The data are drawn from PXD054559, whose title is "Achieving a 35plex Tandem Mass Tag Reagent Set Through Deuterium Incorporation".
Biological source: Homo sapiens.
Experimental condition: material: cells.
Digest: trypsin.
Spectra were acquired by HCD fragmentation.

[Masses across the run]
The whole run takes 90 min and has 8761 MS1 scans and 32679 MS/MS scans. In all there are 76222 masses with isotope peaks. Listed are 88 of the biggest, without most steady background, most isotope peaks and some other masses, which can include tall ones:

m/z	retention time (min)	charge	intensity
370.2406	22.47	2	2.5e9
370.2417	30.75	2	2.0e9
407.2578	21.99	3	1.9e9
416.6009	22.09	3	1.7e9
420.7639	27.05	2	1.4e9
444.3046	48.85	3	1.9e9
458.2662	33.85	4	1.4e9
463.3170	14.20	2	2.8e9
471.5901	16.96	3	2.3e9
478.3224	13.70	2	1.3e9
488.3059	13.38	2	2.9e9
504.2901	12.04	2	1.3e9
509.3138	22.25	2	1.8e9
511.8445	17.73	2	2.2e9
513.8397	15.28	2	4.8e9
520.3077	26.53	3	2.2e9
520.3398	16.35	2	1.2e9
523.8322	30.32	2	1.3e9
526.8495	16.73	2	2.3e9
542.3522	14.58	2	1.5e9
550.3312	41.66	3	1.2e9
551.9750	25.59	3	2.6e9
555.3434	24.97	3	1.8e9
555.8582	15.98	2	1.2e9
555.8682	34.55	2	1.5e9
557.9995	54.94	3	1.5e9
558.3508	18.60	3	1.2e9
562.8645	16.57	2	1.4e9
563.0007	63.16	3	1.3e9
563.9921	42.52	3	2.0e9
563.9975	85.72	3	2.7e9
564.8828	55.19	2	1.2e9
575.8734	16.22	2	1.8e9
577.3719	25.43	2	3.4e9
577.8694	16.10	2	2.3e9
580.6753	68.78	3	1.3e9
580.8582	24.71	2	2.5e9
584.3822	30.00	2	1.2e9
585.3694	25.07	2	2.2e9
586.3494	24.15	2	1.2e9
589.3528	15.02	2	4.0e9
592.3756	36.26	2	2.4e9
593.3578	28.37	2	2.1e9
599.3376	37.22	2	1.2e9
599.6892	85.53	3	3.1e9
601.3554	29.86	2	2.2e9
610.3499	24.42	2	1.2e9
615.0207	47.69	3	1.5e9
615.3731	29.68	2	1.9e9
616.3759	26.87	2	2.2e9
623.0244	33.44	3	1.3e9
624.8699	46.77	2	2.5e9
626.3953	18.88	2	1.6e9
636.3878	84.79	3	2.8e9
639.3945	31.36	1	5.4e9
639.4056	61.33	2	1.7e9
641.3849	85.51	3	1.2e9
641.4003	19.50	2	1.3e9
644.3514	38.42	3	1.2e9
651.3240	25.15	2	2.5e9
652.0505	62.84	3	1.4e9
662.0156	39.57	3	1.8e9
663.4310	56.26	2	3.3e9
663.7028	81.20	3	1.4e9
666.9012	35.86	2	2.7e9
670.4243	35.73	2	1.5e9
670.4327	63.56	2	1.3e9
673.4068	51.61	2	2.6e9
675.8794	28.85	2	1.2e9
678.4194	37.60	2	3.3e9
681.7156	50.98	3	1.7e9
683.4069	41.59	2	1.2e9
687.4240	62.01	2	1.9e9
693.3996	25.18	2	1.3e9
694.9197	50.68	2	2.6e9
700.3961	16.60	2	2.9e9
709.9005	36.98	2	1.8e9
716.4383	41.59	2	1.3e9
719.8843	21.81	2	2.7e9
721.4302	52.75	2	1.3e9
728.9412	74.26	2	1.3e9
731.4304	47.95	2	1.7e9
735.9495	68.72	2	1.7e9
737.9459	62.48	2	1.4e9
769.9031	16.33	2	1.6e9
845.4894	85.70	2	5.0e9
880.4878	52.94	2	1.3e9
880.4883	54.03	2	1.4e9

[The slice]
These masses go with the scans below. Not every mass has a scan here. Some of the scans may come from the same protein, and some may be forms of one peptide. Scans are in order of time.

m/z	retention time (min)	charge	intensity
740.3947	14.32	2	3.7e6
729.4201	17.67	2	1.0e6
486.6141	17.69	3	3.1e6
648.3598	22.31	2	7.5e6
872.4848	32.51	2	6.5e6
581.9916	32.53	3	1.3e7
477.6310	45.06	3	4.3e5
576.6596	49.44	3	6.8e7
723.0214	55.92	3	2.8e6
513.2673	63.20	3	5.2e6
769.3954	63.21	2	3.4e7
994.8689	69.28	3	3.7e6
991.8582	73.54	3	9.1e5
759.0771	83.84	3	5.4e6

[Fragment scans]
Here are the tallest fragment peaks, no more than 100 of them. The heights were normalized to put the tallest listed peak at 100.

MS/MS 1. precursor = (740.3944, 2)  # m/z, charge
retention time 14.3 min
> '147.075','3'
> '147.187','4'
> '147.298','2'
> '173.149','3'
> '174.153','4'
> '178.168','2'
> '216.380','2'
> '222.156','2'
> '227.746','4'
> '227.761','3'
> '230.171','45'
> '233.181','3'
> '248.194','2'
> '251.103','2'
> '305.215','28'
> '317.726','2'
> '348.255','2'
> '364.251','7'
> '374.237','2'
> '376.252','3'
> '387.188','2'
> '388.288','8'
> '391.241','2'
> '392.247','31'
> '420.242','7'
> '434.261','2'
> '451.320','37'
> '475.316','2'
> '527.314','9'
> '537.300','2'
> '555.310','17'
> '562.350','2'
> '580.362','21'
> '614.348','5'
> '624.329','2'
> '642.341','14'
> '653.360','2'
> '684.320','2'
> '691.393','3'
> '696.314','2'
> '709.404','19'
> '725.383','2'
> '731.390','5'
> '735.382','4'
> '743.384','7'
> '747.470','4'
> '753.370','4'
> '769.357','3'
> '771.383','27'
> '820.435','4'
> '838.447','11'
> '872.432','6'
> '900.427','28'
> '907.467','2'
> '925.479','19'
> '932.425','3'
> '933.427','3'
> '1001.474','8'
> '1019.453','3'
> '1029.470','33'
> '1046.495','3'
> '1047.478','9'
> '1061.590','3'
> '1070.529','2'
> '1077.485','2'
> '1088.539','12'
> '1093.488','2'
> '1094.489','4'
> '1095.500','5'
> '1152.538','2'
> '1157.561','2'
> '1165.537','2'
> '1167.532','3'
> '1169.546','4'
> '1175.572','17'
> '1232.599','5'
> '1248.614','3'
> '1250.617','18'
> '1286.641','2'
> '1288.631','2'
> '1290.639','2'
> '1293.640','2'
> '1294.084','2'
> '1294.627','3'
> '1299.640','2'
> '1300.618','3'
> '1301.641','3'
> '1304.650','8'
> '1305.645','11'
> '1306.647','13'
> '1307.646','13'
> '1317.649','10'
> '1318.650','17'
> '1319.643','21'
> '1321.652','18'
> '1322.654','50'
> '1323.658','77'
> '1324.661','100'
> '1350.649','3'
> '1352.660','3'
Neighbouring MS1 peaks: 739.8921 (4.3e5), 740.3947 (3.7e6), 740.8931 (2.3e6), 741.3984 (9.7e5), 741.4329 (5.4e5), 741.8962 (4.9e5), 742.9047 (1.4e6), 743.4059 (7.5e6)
Putative IDs:
  (+304.21)-SYSEEEK(+304.21) - confident
Identified fragments: 305.22 [cleaved tag]; 364.25 [a1+]; 392.25 [b1+]; 451.32 [y1+]; 527.31 [a2+]; 537.30 [b2-H2O+]; 555.31 [b2+]; 562.35 [y2-H2O+]; 580.36 [y2+]; 614.35 [a3+]; 624.33 [b3-H2O+]; 642.34 [b3+]; 691.39 [y3-H2O+]; 709.40 [y3+]; 731.39 [precursor-H2O++]; 743.38 [a4+]; 753.37 [b4-H2O+]; 771.38 [b4+]; 820.44 [y4-H2O+]; 838.45 [y4+]; 872.43 [a5+]; 900.43 [b5+]; 907.47 [y5-H2O+]; 925.48 [y5+]; 1001.47 [a6+]; 1029.47 [b6+]; 1070.53 [y6-H2O+]; 1088.54 [y6+]

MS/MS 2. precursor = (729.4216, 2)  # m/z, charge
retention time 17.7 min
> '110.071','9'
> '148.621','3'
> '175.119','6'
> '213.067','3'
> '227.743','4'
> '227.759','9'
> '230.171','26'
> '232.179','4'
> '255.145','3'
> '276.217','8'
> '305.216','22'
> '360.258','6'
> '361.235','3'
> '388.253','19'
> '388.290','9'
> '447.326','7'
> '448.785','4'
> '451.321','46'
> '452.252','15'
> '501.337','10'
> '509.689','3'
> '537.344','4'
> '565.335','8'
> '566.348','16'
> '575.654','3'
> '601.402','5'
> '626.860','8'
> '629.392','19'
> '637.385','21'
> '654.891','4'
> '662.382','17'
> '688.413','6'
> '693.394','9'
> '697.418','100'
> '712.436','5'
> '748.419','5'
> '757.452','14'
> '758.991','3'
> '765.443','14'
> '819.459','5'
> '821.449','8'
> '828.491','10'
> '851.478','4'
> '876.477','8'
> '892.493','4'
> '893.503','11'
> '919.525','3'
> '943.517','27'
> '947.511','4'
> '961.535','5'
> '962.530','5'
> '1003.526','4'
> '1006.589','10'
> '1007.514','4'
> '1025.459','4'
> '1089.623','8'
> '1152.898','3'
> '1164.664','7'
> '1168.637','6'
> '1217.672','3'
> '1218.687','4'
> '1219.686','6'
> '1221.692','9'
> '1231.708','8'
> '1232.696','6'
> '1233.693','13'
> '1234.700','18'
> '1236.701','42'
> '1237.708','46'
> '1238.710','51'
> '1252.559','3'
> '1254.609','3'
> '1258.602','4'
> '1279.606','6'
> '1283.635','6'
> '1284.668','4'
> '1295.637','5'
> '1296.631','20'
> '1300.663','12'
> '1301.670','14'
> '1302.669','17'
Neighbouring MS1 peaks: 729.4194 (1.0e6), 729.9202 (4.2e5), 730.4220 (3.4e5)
Putative IDs:
  (+304.21)-M(+15.99)LQQADK(+304.21) - confident
Identified fragments: 305.22 [cleaved tag]; 451.32 [y1+]; 452.25 [b1+]; 501.34 [b2-CH4SO+]; 537.34 [a2+]; 565.34 [b2+]; 566.35 [y2+]; 629.39 [b3-CH4SO+]; 637.39 [y3+]; 693.39 [b3+]; 697.42 [precursor-CH4SO++]; 748.42 [y4-NH3+]; 757.45 [b4-CH4SO+]; 765.44 [y4+]; 821.45 [b4+]; 828.49 [b5-CH4SO+]; 876.48 [y5-NH3+]; 892.49 [b5+]; 893.50 [y5+]; 943.52 [b6-CH4SO+]; 1006.59 [y6+]; 1007.51 [b6+]

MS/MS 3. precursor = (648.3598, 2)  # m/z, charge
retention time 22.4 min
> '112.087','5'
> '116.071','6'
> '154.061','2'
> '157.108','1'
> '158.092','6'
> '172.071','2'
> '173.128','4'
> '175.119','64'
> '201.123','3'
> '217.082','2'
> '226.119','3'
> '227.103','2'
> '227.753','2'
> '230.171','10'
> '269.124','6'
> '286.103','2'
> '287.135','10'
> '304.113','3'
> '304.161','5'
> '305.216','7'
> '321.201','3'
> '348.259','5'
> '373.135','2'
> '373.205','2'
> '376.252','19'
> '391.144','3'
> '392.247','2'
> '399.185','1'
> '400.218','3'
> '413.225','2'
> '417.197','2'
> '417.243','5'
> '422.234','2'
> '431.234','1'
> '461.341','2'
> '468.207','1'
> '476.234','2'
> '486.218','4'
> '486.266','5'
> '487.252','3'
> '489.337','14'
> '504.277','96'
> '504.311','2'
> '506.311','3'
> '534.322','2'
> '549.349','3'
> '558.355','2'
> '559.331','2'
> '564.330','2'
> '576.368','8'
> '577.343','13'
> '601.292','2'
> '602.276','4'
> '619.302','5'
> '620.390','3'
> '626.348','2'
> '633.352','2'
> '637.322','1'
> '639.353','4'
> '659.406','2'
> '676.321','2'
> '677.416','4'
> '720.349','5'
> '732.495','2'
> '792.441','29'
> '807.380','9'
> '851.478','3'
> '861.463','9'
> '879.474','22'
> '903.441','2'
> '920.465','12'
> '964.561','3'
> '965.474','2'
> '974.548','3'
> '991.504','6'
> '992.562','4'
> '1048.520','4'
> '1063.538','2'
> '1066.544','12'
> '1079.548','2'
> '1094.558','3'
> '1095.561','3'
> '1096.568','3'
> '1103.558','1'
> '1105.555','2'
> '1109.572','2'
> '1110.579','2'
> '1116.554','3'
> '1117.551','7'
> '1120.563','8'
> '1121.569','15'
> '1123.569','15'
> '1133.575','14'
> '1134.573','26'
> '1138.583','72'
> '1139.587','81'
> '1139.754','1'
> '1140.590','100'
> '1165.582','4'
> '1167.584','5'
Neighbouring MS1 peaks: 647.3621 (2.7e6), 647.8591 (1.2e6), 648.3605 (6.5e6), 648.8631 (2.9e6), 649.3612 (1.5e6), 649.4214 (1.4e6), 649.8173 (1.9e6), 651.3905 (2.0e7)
Putative IDs:
  (+304.21)-ALSTDSIER - confident
Identified fragments: 112.09 [imm R-NH3]; 157.11 [y1-H2O+]; 158.09 [y1-NH3+]; 173.13 [int(LS-CO)]; 175.12 [y1+]; 201.12 [int(LS)]; 217.08 [int(TD)]; 286.10 [int(STD-H2O)]; 287.14 [y2-NH3+]; 304.11 [int(STD)]; 304.16 [y2+]; 305.22 [cleaved tag]; 348.26 [a1+]; 376.25 [b1+]; 391.14 [int(STDS)]; 400.22 [y3-NH3+]; 417.20 [int(LSTD)]; 417.24 [y3+]; 461.34 [a2+]; 486.27 [y4-H2O+]; 487.25 [y4-NH3+]; 489.34 [b2+]; 504.28 [y4+]; 558.36 [b3-H2O+]; 576.37 [b3+]; 601.29 [y5-H2O+]; 602.28 [y5-NH3+]; 619.30 [y5+]; 639.35 [precursor-H2O++]; 659.41 [b4-H2O+]; 677.42 [b4+]; 720.35 [y6+]; 792.44 [b5+]; 807.38 [y7+]; 851.48 [a6+]; 861.46 [b6-H2O+]; 879.47 [b6+]; 903.44 [y8-NH3+]; 920.47 [y8+]; 964.56 [a7+]; 974.55 [b7-H2O+]; 992.56 [b7+]

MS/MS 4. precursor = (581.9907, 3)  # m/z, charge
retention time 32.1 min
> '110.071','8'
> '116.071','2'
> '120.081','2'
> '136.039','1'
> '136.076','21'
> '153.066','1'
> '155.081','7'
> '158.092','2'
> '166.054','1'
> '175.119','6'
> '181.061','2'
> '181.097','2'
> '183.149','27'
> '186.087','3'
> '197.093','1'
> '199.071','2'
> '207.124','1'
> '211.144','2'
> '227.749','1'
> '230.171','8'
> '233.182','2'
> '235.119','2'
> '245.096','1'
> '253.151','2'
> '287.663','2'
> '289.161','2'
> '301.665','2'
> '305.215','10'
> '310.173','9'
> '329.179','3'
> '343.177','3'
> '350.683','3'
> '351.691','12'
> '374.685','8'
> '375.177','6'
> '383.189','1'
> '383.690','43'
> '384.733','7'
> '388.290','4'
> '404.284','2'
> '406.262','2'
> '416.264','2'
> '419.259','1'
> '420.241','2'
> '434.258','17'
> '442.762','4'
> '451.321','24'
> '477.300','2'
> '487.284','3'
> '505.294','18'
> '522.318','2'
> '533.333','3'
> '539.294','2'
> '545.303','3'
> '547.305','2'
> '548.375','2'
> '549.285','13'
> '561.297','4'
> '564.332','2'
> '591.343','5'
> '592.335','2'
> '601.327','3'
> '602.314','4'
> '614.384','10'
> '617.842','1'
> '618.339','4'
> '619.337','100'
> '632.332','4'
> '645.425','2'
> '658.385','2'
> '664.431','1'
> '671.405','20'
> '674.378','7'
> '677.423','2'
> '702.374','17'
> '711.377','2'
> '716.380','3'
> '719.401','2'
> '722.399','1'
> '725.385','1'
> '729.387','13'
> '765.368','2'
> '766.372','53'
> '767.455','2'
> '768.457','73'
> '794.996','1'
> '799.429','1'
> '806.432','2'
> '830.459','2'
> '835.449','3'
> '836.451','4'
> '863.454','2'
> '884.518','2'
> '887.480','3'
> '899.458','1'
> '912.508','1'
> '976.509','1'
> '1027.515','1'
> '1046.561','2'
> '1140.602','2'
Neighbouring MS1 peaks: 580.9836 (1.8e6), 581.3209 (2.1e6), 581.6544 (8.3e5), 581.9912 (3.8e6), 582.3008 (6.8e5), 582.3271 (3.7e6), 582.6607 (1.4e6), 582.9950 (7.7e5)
Putative IDs:
  (+304.21)-EANM(+15.99)PLPGYK(+304.21) - confident
Identified fragments: 136.08 [imm Y]; 155.08 [int(PG)]; 158.09 [int(AN-CO)]; 183.15 [int(PL-CO)]; 186.09 [int(AN)]; 211.14 [int(PL)]; 245.10 [int(M(+15.99)P)]; 305.22 [cleaved tag]; 384.73 [y4++]; 406.26 [a1+]; 434.26 [b1+]; 451.32 [y1+]; 477.30 [a2+]; 487.28 [b2-H2O+]; 505.29 [b2+]; 591.34 [a3+]; 601.33 [b3-H2O+]; 602.31 [b3-NH3+]; 614.38 [y2+]; 619.34 [b3+]; 671.41 [y3+]; 702.37 [b4-CH4SO+]; 766.37 [b4+]; 768.46 [y4+]; 799.43 [b5-CH4SO+]; 912.51 [b6-CH4SO+]; 976.51 [b6+]

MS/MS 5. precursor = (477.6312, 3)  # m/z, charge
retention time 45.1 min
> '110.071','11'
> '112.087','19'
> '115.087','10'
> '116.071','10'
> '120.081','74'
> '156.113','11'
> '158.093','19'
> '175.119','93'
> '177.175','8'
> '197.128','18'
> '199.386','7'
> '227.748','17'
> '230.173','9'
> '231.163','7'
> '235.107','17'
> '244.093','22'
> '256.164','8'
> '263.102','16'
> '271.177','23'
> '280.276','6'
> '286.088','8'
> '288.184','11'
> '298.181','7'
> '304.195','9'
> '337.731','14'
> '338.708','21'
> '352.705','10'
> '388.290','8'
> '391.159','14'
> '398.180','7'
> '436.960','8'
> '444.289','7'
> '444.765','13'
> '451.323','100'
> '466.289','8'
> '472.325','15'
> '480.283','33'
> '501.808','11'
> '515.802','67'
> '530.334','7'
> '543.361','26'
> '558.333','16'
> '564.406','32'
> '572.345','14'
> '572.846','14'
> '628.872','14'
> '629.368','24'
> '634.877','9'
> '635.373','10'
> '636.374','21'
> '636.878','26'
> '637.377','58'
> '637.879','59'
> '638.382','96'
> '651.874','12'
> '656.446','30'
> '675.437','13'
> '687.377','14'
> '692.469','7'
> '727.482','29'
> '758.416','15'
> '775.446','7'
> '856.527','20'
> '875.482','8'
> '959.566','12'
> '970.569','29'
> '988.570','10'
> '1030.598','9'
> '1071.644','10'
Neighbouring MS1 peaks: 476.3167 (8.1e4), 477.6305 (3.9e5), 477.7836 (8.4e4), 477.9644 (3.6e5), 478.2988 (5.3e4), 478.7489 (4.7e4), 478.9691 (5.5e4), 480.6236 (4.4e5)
Putative IDs:
  (+304.21)-RNEALAALLR - confident
Identified fragments: 112.09 [imm R-NH3]; 158.09 [y1-NH3+]; 175.12 [y1+]; 231.16 [b1++]; 256.16 [int(ALA)]; 271.18 [y2-NH3+]; 288.18 [b2++]; 352.71 [b3++]; 444.77 [b5++]; 472.33 [y4+]; 480.28 [b6++]; 515.80 [b7++]; 543.36 [y5+]; 558.33 [b2-NH3+]; 572.35 [b8++]; 572.85 [b8++ isotope]; 656.45 [y6+]; 687.38 [b3-NH3+]; 727.48 [y7+]; 758.42 [b4-NH3+]; 775.45 [b4+]; 856.53 [y8+]; 959.57 [b6+]; 970.57 [y9+]; 1030.60 [b7+]

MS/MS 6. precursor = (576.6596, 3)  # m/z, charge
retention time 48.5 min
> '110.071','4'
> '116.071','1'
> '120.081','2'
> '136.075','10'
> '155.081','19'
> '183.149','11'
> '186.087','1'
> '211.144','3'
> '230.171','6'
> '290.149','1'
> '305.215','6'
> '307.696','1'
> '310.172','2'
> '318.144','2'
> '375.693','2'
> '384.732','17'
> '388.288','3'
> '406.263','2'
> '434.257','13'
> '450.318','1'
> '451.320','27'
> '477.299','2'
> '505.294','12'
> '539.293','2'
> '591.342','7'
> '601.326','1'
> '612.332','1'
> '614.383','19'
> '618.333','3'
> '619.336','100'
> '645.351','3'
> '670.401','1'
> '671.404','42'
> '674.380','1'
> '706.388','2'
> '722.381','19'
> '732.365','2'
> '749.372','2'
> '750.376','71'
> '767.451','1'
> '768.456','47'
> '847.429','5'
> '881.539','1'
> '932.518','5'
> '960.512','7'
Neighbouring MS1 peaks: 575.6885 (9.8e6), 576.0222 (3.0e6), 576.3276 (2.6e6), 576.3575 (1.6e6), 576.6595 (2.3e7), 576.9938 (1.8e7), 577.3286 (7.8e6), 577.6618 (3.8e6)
Relative to scan 4, this peptide measures about 15.99 Da lighter. Shared peaks include scan 4's b1+, b2+, b3+, y1+, y2+, y3+, y4+ and y4++. Shifted by that mass: that scan's b4+ to 750.38, b6+ to 960.51.
Putative IDs:
  (+304.21)-EANMPLPGYK(+304.21) - confident
Identified fragments: 136.08 [imm Y]; 155.08 [int(PG)]; 183.15 [int(PL-CO)]; 186.09 [int(AN)]; 211.14 [int(PL)]; 305.22 [cleaved tag]; 307.70 [y2++]; 318.14 [int(PGY)]; 384.73 [y4++]; 406.26 [a1+]; 434.26 [b1+]; 451.32 [y1+]; 477.30 [a2+]; 505.29 [b2+]; 591.34 [a3+]; 601.33 [b3-H2O+]; 614.38 [y2+]; 619.34 [b3+]; 671.40 [y3+]; 722.38 [a4+]; 732.37 [b4-H2O+]; 750.38 [b4+]; 768.46 [y4+]; 847.43 [b5+]; 881.54 [y5+]; 932.52 [a6+]; 960.51 [b6+]

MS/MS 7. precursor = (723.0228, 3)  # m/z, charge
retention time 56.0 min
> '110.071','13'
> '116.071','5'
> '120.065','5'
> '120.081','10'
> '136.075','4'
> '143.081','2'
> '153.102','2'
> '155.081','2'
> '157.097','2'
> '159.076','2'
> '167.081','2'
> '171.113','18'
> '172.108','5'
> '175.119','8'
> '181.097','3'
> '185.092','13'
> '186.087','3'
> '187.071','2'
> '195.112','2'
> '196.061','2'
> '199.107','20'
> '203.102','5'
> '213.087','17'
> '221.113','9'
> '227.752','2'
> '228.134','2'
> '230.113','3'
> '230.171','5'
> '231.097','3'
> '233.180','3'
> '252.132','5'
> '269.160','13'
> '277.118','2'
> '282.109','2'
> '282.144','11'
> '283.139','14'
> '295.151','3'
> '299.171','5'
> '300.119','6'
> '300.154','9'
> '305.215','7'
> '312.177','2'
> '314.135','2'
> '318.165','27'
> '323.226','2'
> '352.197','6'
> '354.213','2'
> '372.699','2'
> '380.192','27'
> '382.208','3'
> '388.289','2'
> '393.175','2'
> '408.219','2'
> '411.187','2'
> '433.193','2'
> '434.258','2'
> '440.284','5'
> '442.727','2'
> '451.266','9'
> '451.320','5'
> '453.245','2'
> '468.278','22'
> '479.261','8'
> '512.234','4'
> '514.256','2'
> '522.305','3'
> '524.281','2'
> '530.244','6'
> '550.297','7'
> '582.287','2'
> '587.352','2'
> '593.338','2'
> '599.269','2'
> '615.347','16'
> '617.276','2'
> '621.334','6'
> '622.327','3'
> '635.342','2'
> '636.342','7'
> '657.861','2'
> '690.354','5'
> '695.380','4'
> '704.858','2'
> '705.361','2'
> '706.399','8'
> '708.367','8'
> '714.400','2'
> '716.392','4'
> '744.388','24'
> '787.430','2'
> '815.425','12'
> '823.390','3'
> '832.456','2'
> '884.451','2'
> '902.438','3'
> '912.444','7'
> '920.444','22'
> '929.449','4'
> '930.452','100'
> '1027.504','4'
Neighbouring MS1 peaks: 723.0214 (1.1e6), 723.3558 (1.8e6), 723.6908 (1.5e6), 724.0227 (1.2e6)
Putative IDs:
  (+304.21)-YFEADPPGQVAASPDPTT - confident
Identified fragments: 120.07 [y1+]; 120.08 [imm F]; 136.08 [imm Y]; 143.08 [int(AA)]; 155.08 [int(PG)]; 157.10 [int(SP-CO)]; 159.08 [int(AS)]; 167.08 [int(SP-H2O)]; 171.11 [int(VA)]; 181.10 [int(PT-H2O)]; 185.09 [int(SP)]; 186.09 [int(GQ)]; 187.07 [int(AD)]; 195.11 [int(PP)]; 199.11 [int(PT)]; 203.10 [y2-H2O+]; 213.09 [int(DP)]; 221.11 [y2+]; 228.13 [int(QV)]; 230.11 [int(AAS)]; 252.13 [int(PPG)]; 277.12 [int(FE)]; 282.11 [int(SPD-H2O)]; 283.14 [int(PGQ)]; 299.17 [int(QVA)]; 300.12 [int(SPD)]; 300.15 [y3-H2O+]; 305.22 [cleaved tag]; 314.14 [int(DPT)]; 318.17 [y3+]; 380.19 [int(PPGQ)]; 382.21 [int(PGQV)]; 411.19 [int(PDPT)]; 433.19 [y4+]; 440.28 [a1+]; 453.25 [int(PGQVA)]; 468.28 [b1+]; 479.26 [int(PPGQV)]; 512.23 [y5-H2O+]; 524.28 [int(PGQVAA)]; 530.24 [y5+]; 550.30 [int(PPGQVA)]; 587.35 [a2+]; 599.27 [y6-H2O+]; 615.35 [b2+]; 617.28 [y6+]; 716.39 [a3+]; 744.39 [b3+]; 787.43 [a4+]; 815.43 [b4+]; 912.44 [b5-H2O+]; 930.45 [b5+]; 1027.50 [b6+]

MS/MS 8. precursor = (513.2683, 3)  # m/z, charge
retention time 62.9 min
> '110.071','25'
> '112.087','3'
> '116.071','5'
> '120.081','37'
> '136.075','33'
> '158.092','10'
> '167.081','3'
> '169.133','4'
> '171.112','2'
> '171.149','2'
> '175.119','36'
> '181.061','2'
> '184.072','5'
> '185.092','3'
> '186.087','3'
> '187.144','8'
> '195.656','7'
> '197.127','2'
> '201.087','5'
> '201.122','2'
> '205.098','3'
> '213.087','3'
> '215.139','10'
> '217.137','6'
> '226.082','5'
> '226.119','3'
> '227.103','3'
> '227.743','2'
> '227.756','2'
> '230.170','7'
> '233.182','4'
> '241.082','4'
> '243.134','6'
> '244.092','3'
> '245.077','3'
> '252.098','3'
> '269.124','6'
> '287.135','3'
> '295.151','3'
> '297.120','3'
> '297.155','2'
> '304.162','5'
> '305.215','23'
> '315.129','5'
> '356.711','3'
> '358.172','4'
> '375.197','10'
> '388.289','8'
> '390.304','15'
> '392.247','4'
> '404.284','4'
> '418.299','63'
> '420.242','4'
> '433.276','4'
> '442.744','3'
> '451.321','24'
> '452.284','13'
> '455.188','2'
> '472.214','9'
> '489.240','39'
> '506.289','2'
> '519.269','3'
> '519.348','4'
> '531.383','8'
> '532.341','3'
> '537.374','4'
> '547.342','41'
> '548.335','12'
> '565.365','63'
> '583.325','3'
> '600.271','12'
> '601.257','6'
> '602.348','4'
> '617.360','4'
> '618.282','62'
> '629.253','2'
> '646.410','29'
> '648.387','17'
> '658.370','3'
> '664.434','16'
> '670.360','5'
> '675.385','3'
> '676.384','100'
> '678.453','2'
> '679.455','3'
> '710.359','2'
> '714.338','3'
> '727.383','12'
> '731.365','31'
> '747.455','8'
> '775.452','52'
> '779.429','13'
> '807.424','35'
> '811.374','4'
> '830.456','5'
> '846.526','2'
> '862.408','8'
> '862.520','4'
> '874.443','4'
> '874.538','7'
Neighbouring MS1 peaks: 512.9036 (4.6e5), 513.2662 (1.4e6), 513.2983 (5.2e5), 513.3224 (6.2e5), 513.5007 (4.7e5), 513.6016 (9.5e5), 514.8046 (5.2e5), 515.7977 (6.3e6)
Putative IDs:
  (+304.21)-IEEMLENAER - confident
Identified fragments: 112.09 [imm R-NH3]; 158.09 [y1-NH3+]; 175.12 [y1+]; 186.09 [int(NA)]; 201.09 [int(AE)]; 215.14 [int(LE-CO)]; 226.08 [int(EN-H2O)]; 243.13 [int(LE)]; 244.09 [int(EN)]; 287.14 [y2-NH3+]; 297.12 [int(ENA-H2O)]; 304.16 [y2+]; 305.22 [cleaved tag]; 315.13 [int(ENA)]; 358.17 [y3-NH3+]; 375.20 [y3+]; 390.30 [a1+]; 418.30 [b1+]; 472.21 [y4-NH3+]; 489.24 [y4+]; 519.35 [a2+]; 547.34 [b2+]; 600.27 [y5-H2O+]; 601.26 [y5-NH3+]; 618.28 [y5+]; 648.39 [a3+]; 658.37 [b3-H2O+]; 676.38 [b3+]; 714.34 [y6-NH3+]; 731.37 [y6+]; 779.43 [a4+]; 807.42 [b4+]; 862.41 [y7+]

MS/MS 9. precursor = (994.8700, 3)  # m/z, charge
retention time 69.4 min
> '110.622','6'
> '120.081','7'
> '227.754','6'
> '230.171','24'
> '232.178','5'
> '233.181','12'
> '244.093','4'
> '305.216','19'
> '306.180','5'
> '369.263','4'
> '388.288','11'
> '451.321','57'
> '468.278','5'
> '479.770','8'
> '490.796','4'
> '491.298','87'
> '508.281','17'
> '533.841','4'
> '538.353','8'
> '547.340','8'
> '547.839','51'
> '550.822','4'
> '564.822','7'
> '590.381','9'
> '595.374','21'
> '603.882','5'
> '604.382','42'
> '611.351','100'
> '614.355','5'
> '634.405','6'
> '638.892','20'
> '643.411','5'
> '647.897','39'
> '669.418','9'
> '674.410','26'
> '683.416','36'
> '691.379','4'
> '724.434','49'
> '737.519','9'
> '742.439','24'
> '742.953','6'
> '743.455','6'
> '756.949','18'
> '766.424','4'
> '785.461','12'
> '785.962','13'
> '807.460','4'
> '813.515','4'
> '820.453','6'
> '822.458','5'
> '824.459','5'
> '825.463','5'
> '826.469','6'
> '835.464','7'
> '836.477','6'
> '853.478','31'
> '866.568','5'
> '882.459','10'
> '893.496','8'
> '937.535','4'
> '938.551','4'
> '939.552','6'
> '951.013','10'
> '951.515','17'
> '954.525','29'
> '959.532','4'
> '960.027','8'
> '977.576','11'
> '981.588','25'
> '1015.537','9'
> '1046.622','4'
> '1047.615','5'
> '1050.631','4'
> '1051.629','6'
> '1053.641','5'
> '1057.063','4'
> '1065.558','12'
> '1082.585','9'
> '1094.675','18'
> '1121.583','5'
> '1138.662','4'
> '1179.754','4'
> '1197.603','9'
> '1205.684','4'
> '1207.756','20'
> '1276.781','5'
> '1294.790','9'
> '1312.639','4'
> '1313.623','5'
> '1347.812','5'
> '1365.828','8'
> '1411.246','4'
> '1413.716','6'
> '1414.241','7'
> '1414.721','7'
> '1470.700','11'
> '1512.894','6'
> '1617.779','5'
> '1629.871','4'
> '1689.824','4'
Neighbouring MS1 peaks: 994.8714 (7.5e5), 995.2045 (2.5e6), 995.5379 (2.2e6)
Putative IDs:
  (+304.21)-K(+304.21)EDLISAFGTDDQTEIC(+57.02)K(+304.21) - confident
Identified fragments: 120.08 [imm F]; 244.09 [int(DQ)]; 305.22 [cleaved tag]; 306.18 [y2++]; 369.26 [b1++]; 451.32 [y1+]; 491.30 [b3++]; 547.84 [b4++]; 595.37 [b5-H2O++]; 604.38 [b5++]; 611.35 [y2+]; 638.89 [b6-H2O++]; 647.90 [b6++]; 674.41 [b7-H2O++]; 683.42 [b7++]; 724.43 [y3+]; 737.52 [b1+]; 756.95 [b8++]; 785.46 [b9++]; 785.96 [b9++ isotope]; 835.46 [y4-H2O+]; 853.48 [y4+]; 866.57 [b2+]; 893.50 [b11++]; 951.01 [b12++]; 951.52 [b12++ isotope]; 954.53 [y5+]; 981.59 [b3+]; 1065.56 [b14++]; 1082.59 [y6+]; 1094.68 [b4+]; 1121.58 [b15-NH3++]; 1179.75 [a5+]; 1197.60 [y7+]; 1207.76 [b5+]; 1276.78 [b6-H2O+]; 1294.79 [b6+]; 1312.64 [y8+]; 1347.81 [b7-H2O+]; 1365.83 [b7+]; 1470.70 [y10+]; 1512.89 [b8+]; 1617.78 [y11+]

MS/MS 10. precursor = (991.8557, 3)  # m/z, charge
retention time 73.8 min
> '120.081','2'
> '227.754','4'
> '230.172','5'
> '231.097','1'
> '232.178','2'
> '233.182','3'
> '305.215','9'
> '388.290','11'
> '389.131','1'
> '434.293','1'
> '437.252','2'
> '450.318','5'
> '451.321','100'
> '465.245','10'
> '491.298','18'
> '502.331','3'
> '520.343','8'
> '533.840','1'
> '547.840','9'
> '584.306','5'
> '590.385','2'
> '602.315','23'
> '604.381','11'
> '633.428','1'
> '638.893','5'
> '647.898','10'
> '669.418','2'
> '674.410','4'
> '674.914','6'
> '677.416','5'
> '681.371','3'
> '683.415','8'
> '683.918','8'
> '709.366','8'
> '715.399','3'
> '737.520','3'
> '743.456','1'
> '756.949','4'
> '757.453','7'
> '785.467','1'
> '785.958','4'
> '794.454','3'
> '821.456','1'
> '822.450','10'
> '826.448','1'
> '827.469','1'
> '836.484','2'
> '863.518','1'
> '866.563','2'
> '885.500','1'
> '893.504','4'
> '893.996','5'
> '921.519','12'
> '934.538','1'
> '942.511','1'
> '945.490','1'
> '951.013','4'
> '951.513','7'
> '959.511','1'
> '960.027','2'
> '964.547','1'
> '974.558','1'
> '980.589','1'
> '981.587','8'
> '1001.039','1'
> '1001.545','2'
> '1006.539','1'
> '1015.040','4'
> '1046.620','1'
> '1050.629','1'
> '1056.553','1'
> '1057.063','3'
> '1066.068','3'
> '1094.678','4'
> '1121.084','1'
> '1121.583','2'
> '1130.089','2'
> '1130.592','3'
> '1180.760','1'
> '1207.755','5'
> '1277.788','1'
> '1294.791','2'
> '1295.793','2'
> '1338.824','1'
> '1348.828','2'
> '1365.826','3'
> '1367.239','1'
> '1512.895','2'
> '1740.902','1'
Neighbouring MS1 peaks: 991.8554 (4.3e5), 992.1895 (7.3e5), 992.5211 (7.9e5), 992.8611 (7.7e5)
Against scan 9, the neutral mass is about 9.04 Da lighter. The peaks in common include that scan's b7+, b7++, b8+, b8++, b9++, b11++, b12++ and y1+. Moved by the same mass: that scan's y2+ to 602.32, y3+ to 715.40, y5+ to 945.49.
Putative IDs:
  (+304.21)-K(+304.21)EDLISAFGTDDQTEIC(+47.98)K(+304.21) - probable
Identified fragments: 120.08 [imm F]; 231.10 [int(TE)]; 305.22 [cleaved tag]; 389.13 [int(GTDD)]; 434.29 [y1-NH3+]; 451.32 [y1+]; 491.30 [b3++]; 547.84 [b4++]; 584.31 [y2-H2O+]; 602.32 [y2+]; 604.38 [b5++]; 638.89 [b6-H2O++]; 647.90 [b6++]; 674.41 [b7-H2O++]; 674.91 [b7-H2O++ isotope]; 683.42 [b7++]; 683.92 [b7++ isotope]; 715.40 [y3+]; 737.52 [b1+]; 756.95 [b8++]; 757.45 [b8++ isotope]; 785.47 [b9++]; 827.47 [b10-NH3++]; 866.56 [b2+]; 893.50 [b11++]; 945.49 [y5+]; 951.01 [b12++]; 951.51 [b12++ isotope]; 981.59 [b3+]; 1006.54 [b13-NH3++]; 1015.04 [b13++]; 1056.55 [b14-H2O++]; 1057.06 [b14-NH3++]; 1094.68 [b4+]; 1121.08 [b15-H2O++]; 1121.58 [b15-NH3++]; 1130.09 [b15++]; 1130.59 [b15++ isotope]; 1207.76 [b5+]; 1294.79 [b6+]; 1295.79 [b6+ isotope]; 1365.83 [b7+]; 1512.90 [b8+]

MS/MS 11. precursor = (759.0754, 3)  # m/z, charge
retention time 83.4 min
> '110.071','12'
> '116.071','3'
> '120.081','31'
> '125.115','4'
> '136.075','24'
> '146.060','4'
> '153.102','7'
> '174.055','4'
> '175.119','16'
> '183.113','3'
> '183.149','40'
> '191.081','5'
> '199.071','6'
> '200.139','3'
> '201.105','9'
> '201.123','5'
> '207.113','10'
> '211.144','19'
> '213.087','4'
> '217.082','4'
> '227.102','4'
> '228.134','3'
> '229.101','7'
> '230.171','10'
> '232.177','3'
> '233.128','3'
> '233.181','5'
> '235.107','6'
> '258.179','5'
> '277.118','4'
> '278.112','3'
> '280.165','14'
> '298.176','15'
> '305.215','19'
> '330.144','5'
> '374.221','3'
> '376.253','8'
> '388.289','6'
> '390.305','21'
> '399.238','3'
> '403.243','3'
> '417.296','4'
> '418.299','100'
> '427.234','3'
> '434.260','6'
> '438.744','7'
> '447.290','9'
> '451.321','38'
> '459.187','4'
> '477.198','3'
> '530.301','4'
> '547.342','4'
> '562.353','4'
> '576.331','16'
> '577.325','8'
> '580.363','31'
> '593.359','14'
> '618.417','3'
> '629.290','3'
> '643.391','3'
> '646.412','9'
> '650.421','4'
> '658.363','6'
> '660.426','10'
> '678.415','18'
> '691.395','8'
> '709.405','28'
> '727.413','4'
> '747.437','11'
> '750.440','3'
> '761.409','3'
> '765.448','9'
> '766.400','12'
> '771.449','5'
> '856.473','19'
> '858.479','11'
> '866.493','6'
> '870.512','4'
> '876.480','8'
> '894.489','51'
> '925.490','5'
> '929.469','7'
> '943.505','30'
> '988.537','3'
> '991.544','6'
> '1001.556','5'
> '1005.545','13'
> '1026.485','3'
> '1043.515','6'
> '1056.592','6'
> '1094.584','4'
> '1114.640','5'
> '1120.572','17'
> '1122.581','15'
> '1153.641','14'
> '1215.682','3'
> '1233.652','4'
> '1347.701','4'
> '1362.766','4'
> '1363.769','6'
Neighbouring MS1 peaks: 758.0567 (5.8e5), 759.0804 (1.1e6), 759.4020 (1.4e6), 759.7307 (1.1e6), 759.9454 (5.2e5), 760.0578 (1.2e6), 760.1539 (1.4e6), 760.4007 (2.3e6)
Putative IDs:
  (+304.21)-IPYSEPMPLSFEEK(+304.21) - confident
Identified fragments: 120.08 [imm F]; 136.08 [imm Y]; 183.11 [int(LS-H2O)]; 183.15 [int(PL-CO)]; 199.07 [int(SE-H2O)]; 201.11 [int(PM-CO)]; 201.12 [int(LS)]; 207.11 [int(SF-CO)]; 211.14 [int(PL)]; 217.08 [int(SE)]; 227.10 [int(EP)]; 229.10 [int(PM)]; 235.11 [int(SF)]; 277.12 [int(FE)]; 280.17 [int(PLS-H2O)]; 298.18 [int(PLS)]; 305.22 [cleaved tag]; 390.31 [a1+]; 418.30 [b1+]; 451.32 [y1+]; 477.20 [int(PYSE)]; 562.35 [y2-H2O+]; 577.33 [y7++]; 580.36 [y2+]; 650.42 [a3+]; 678.42 [b3+]; 691.40 [y3-H2O+]; 709.41 [y3+]; 747.44 [b4-H2O+]; 765.45 [b4+]; 856.47 [y4+]; 866.49 [a5+]; 876.48 [b5-H2O+]; 894.49 [b5+]; 925.49 [y5-H2O+]; 929.47 [y13++]; 943.51 [y5+]; 991.54 [b6+]; 1056.59 [y6+]; 1094.58 [a7+]; 1122.58 [b7+]; 1153.64 [y7+]

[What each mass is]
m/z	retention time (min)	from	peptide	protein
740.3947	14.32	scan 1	(+304.21)-SYSEEEK(+304.21)	PLS3 (or a close relative)
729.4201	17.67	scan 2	(+304.21)-M(+15.99)LQQADK(+304.21)	PLS3
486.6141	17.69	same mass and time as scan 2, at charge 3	(+304.21)-M(+15.99)LQQADK(+304.21)	PLS3
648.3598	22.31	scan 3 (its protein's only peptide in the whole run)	(+304.21)-ALSTDSIER	PDK1 (rests on one peptide)
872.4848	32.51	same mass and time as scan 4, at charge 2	(+304.21)-EANM(+15.99)PLPGYK(+304.21)	PLS3
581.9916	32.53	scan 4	(+304.21)-EANM(+15.99)PLPGYK(+304.21)	PLS3
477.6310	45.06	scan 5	(+304.21)-RNEALAALLR	PLS3
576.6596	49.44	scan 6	(+304.21)-EANMPLPGYK(+304.21)	PLS3
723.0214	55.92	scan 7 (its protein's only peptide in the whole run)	(+304.21)-YFEADPPGQVAASPDPTT	DNPH1 (rests on one peptide)
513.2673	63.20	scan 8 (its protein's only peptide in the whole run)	(+304.21)-IEEMLENAER	MRE11 (rests on one peptide)
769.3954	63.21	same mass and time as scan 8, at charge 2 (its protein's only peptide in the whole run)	(+304.21)-IEEMLENAER	MRE11 (rests on one peptide)
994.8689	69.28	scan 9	(+304.21)-K(+304.21)EDLISAFGTDDQTEIC(+57.02)K(+304.21)	SBDS
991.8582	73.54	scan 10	(+304.21)-K(+304.21)EDLISAFGTDDQTEIC(+47.98)K(+304.21)	SBDS
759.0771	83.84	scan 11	(+304.21)-IPYSEPMPLSFEEK(+304.21)	ASCC3

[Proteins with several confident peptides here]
- Scans 1, 2, 4, 5 and 6: 4 peptides of Plastin-3 (PLS3, P13797). These scans cover residues 43-52, 120-126, 247-256 and 340-346 of its 630 residues. 1 of the peptides could also come from a close relative.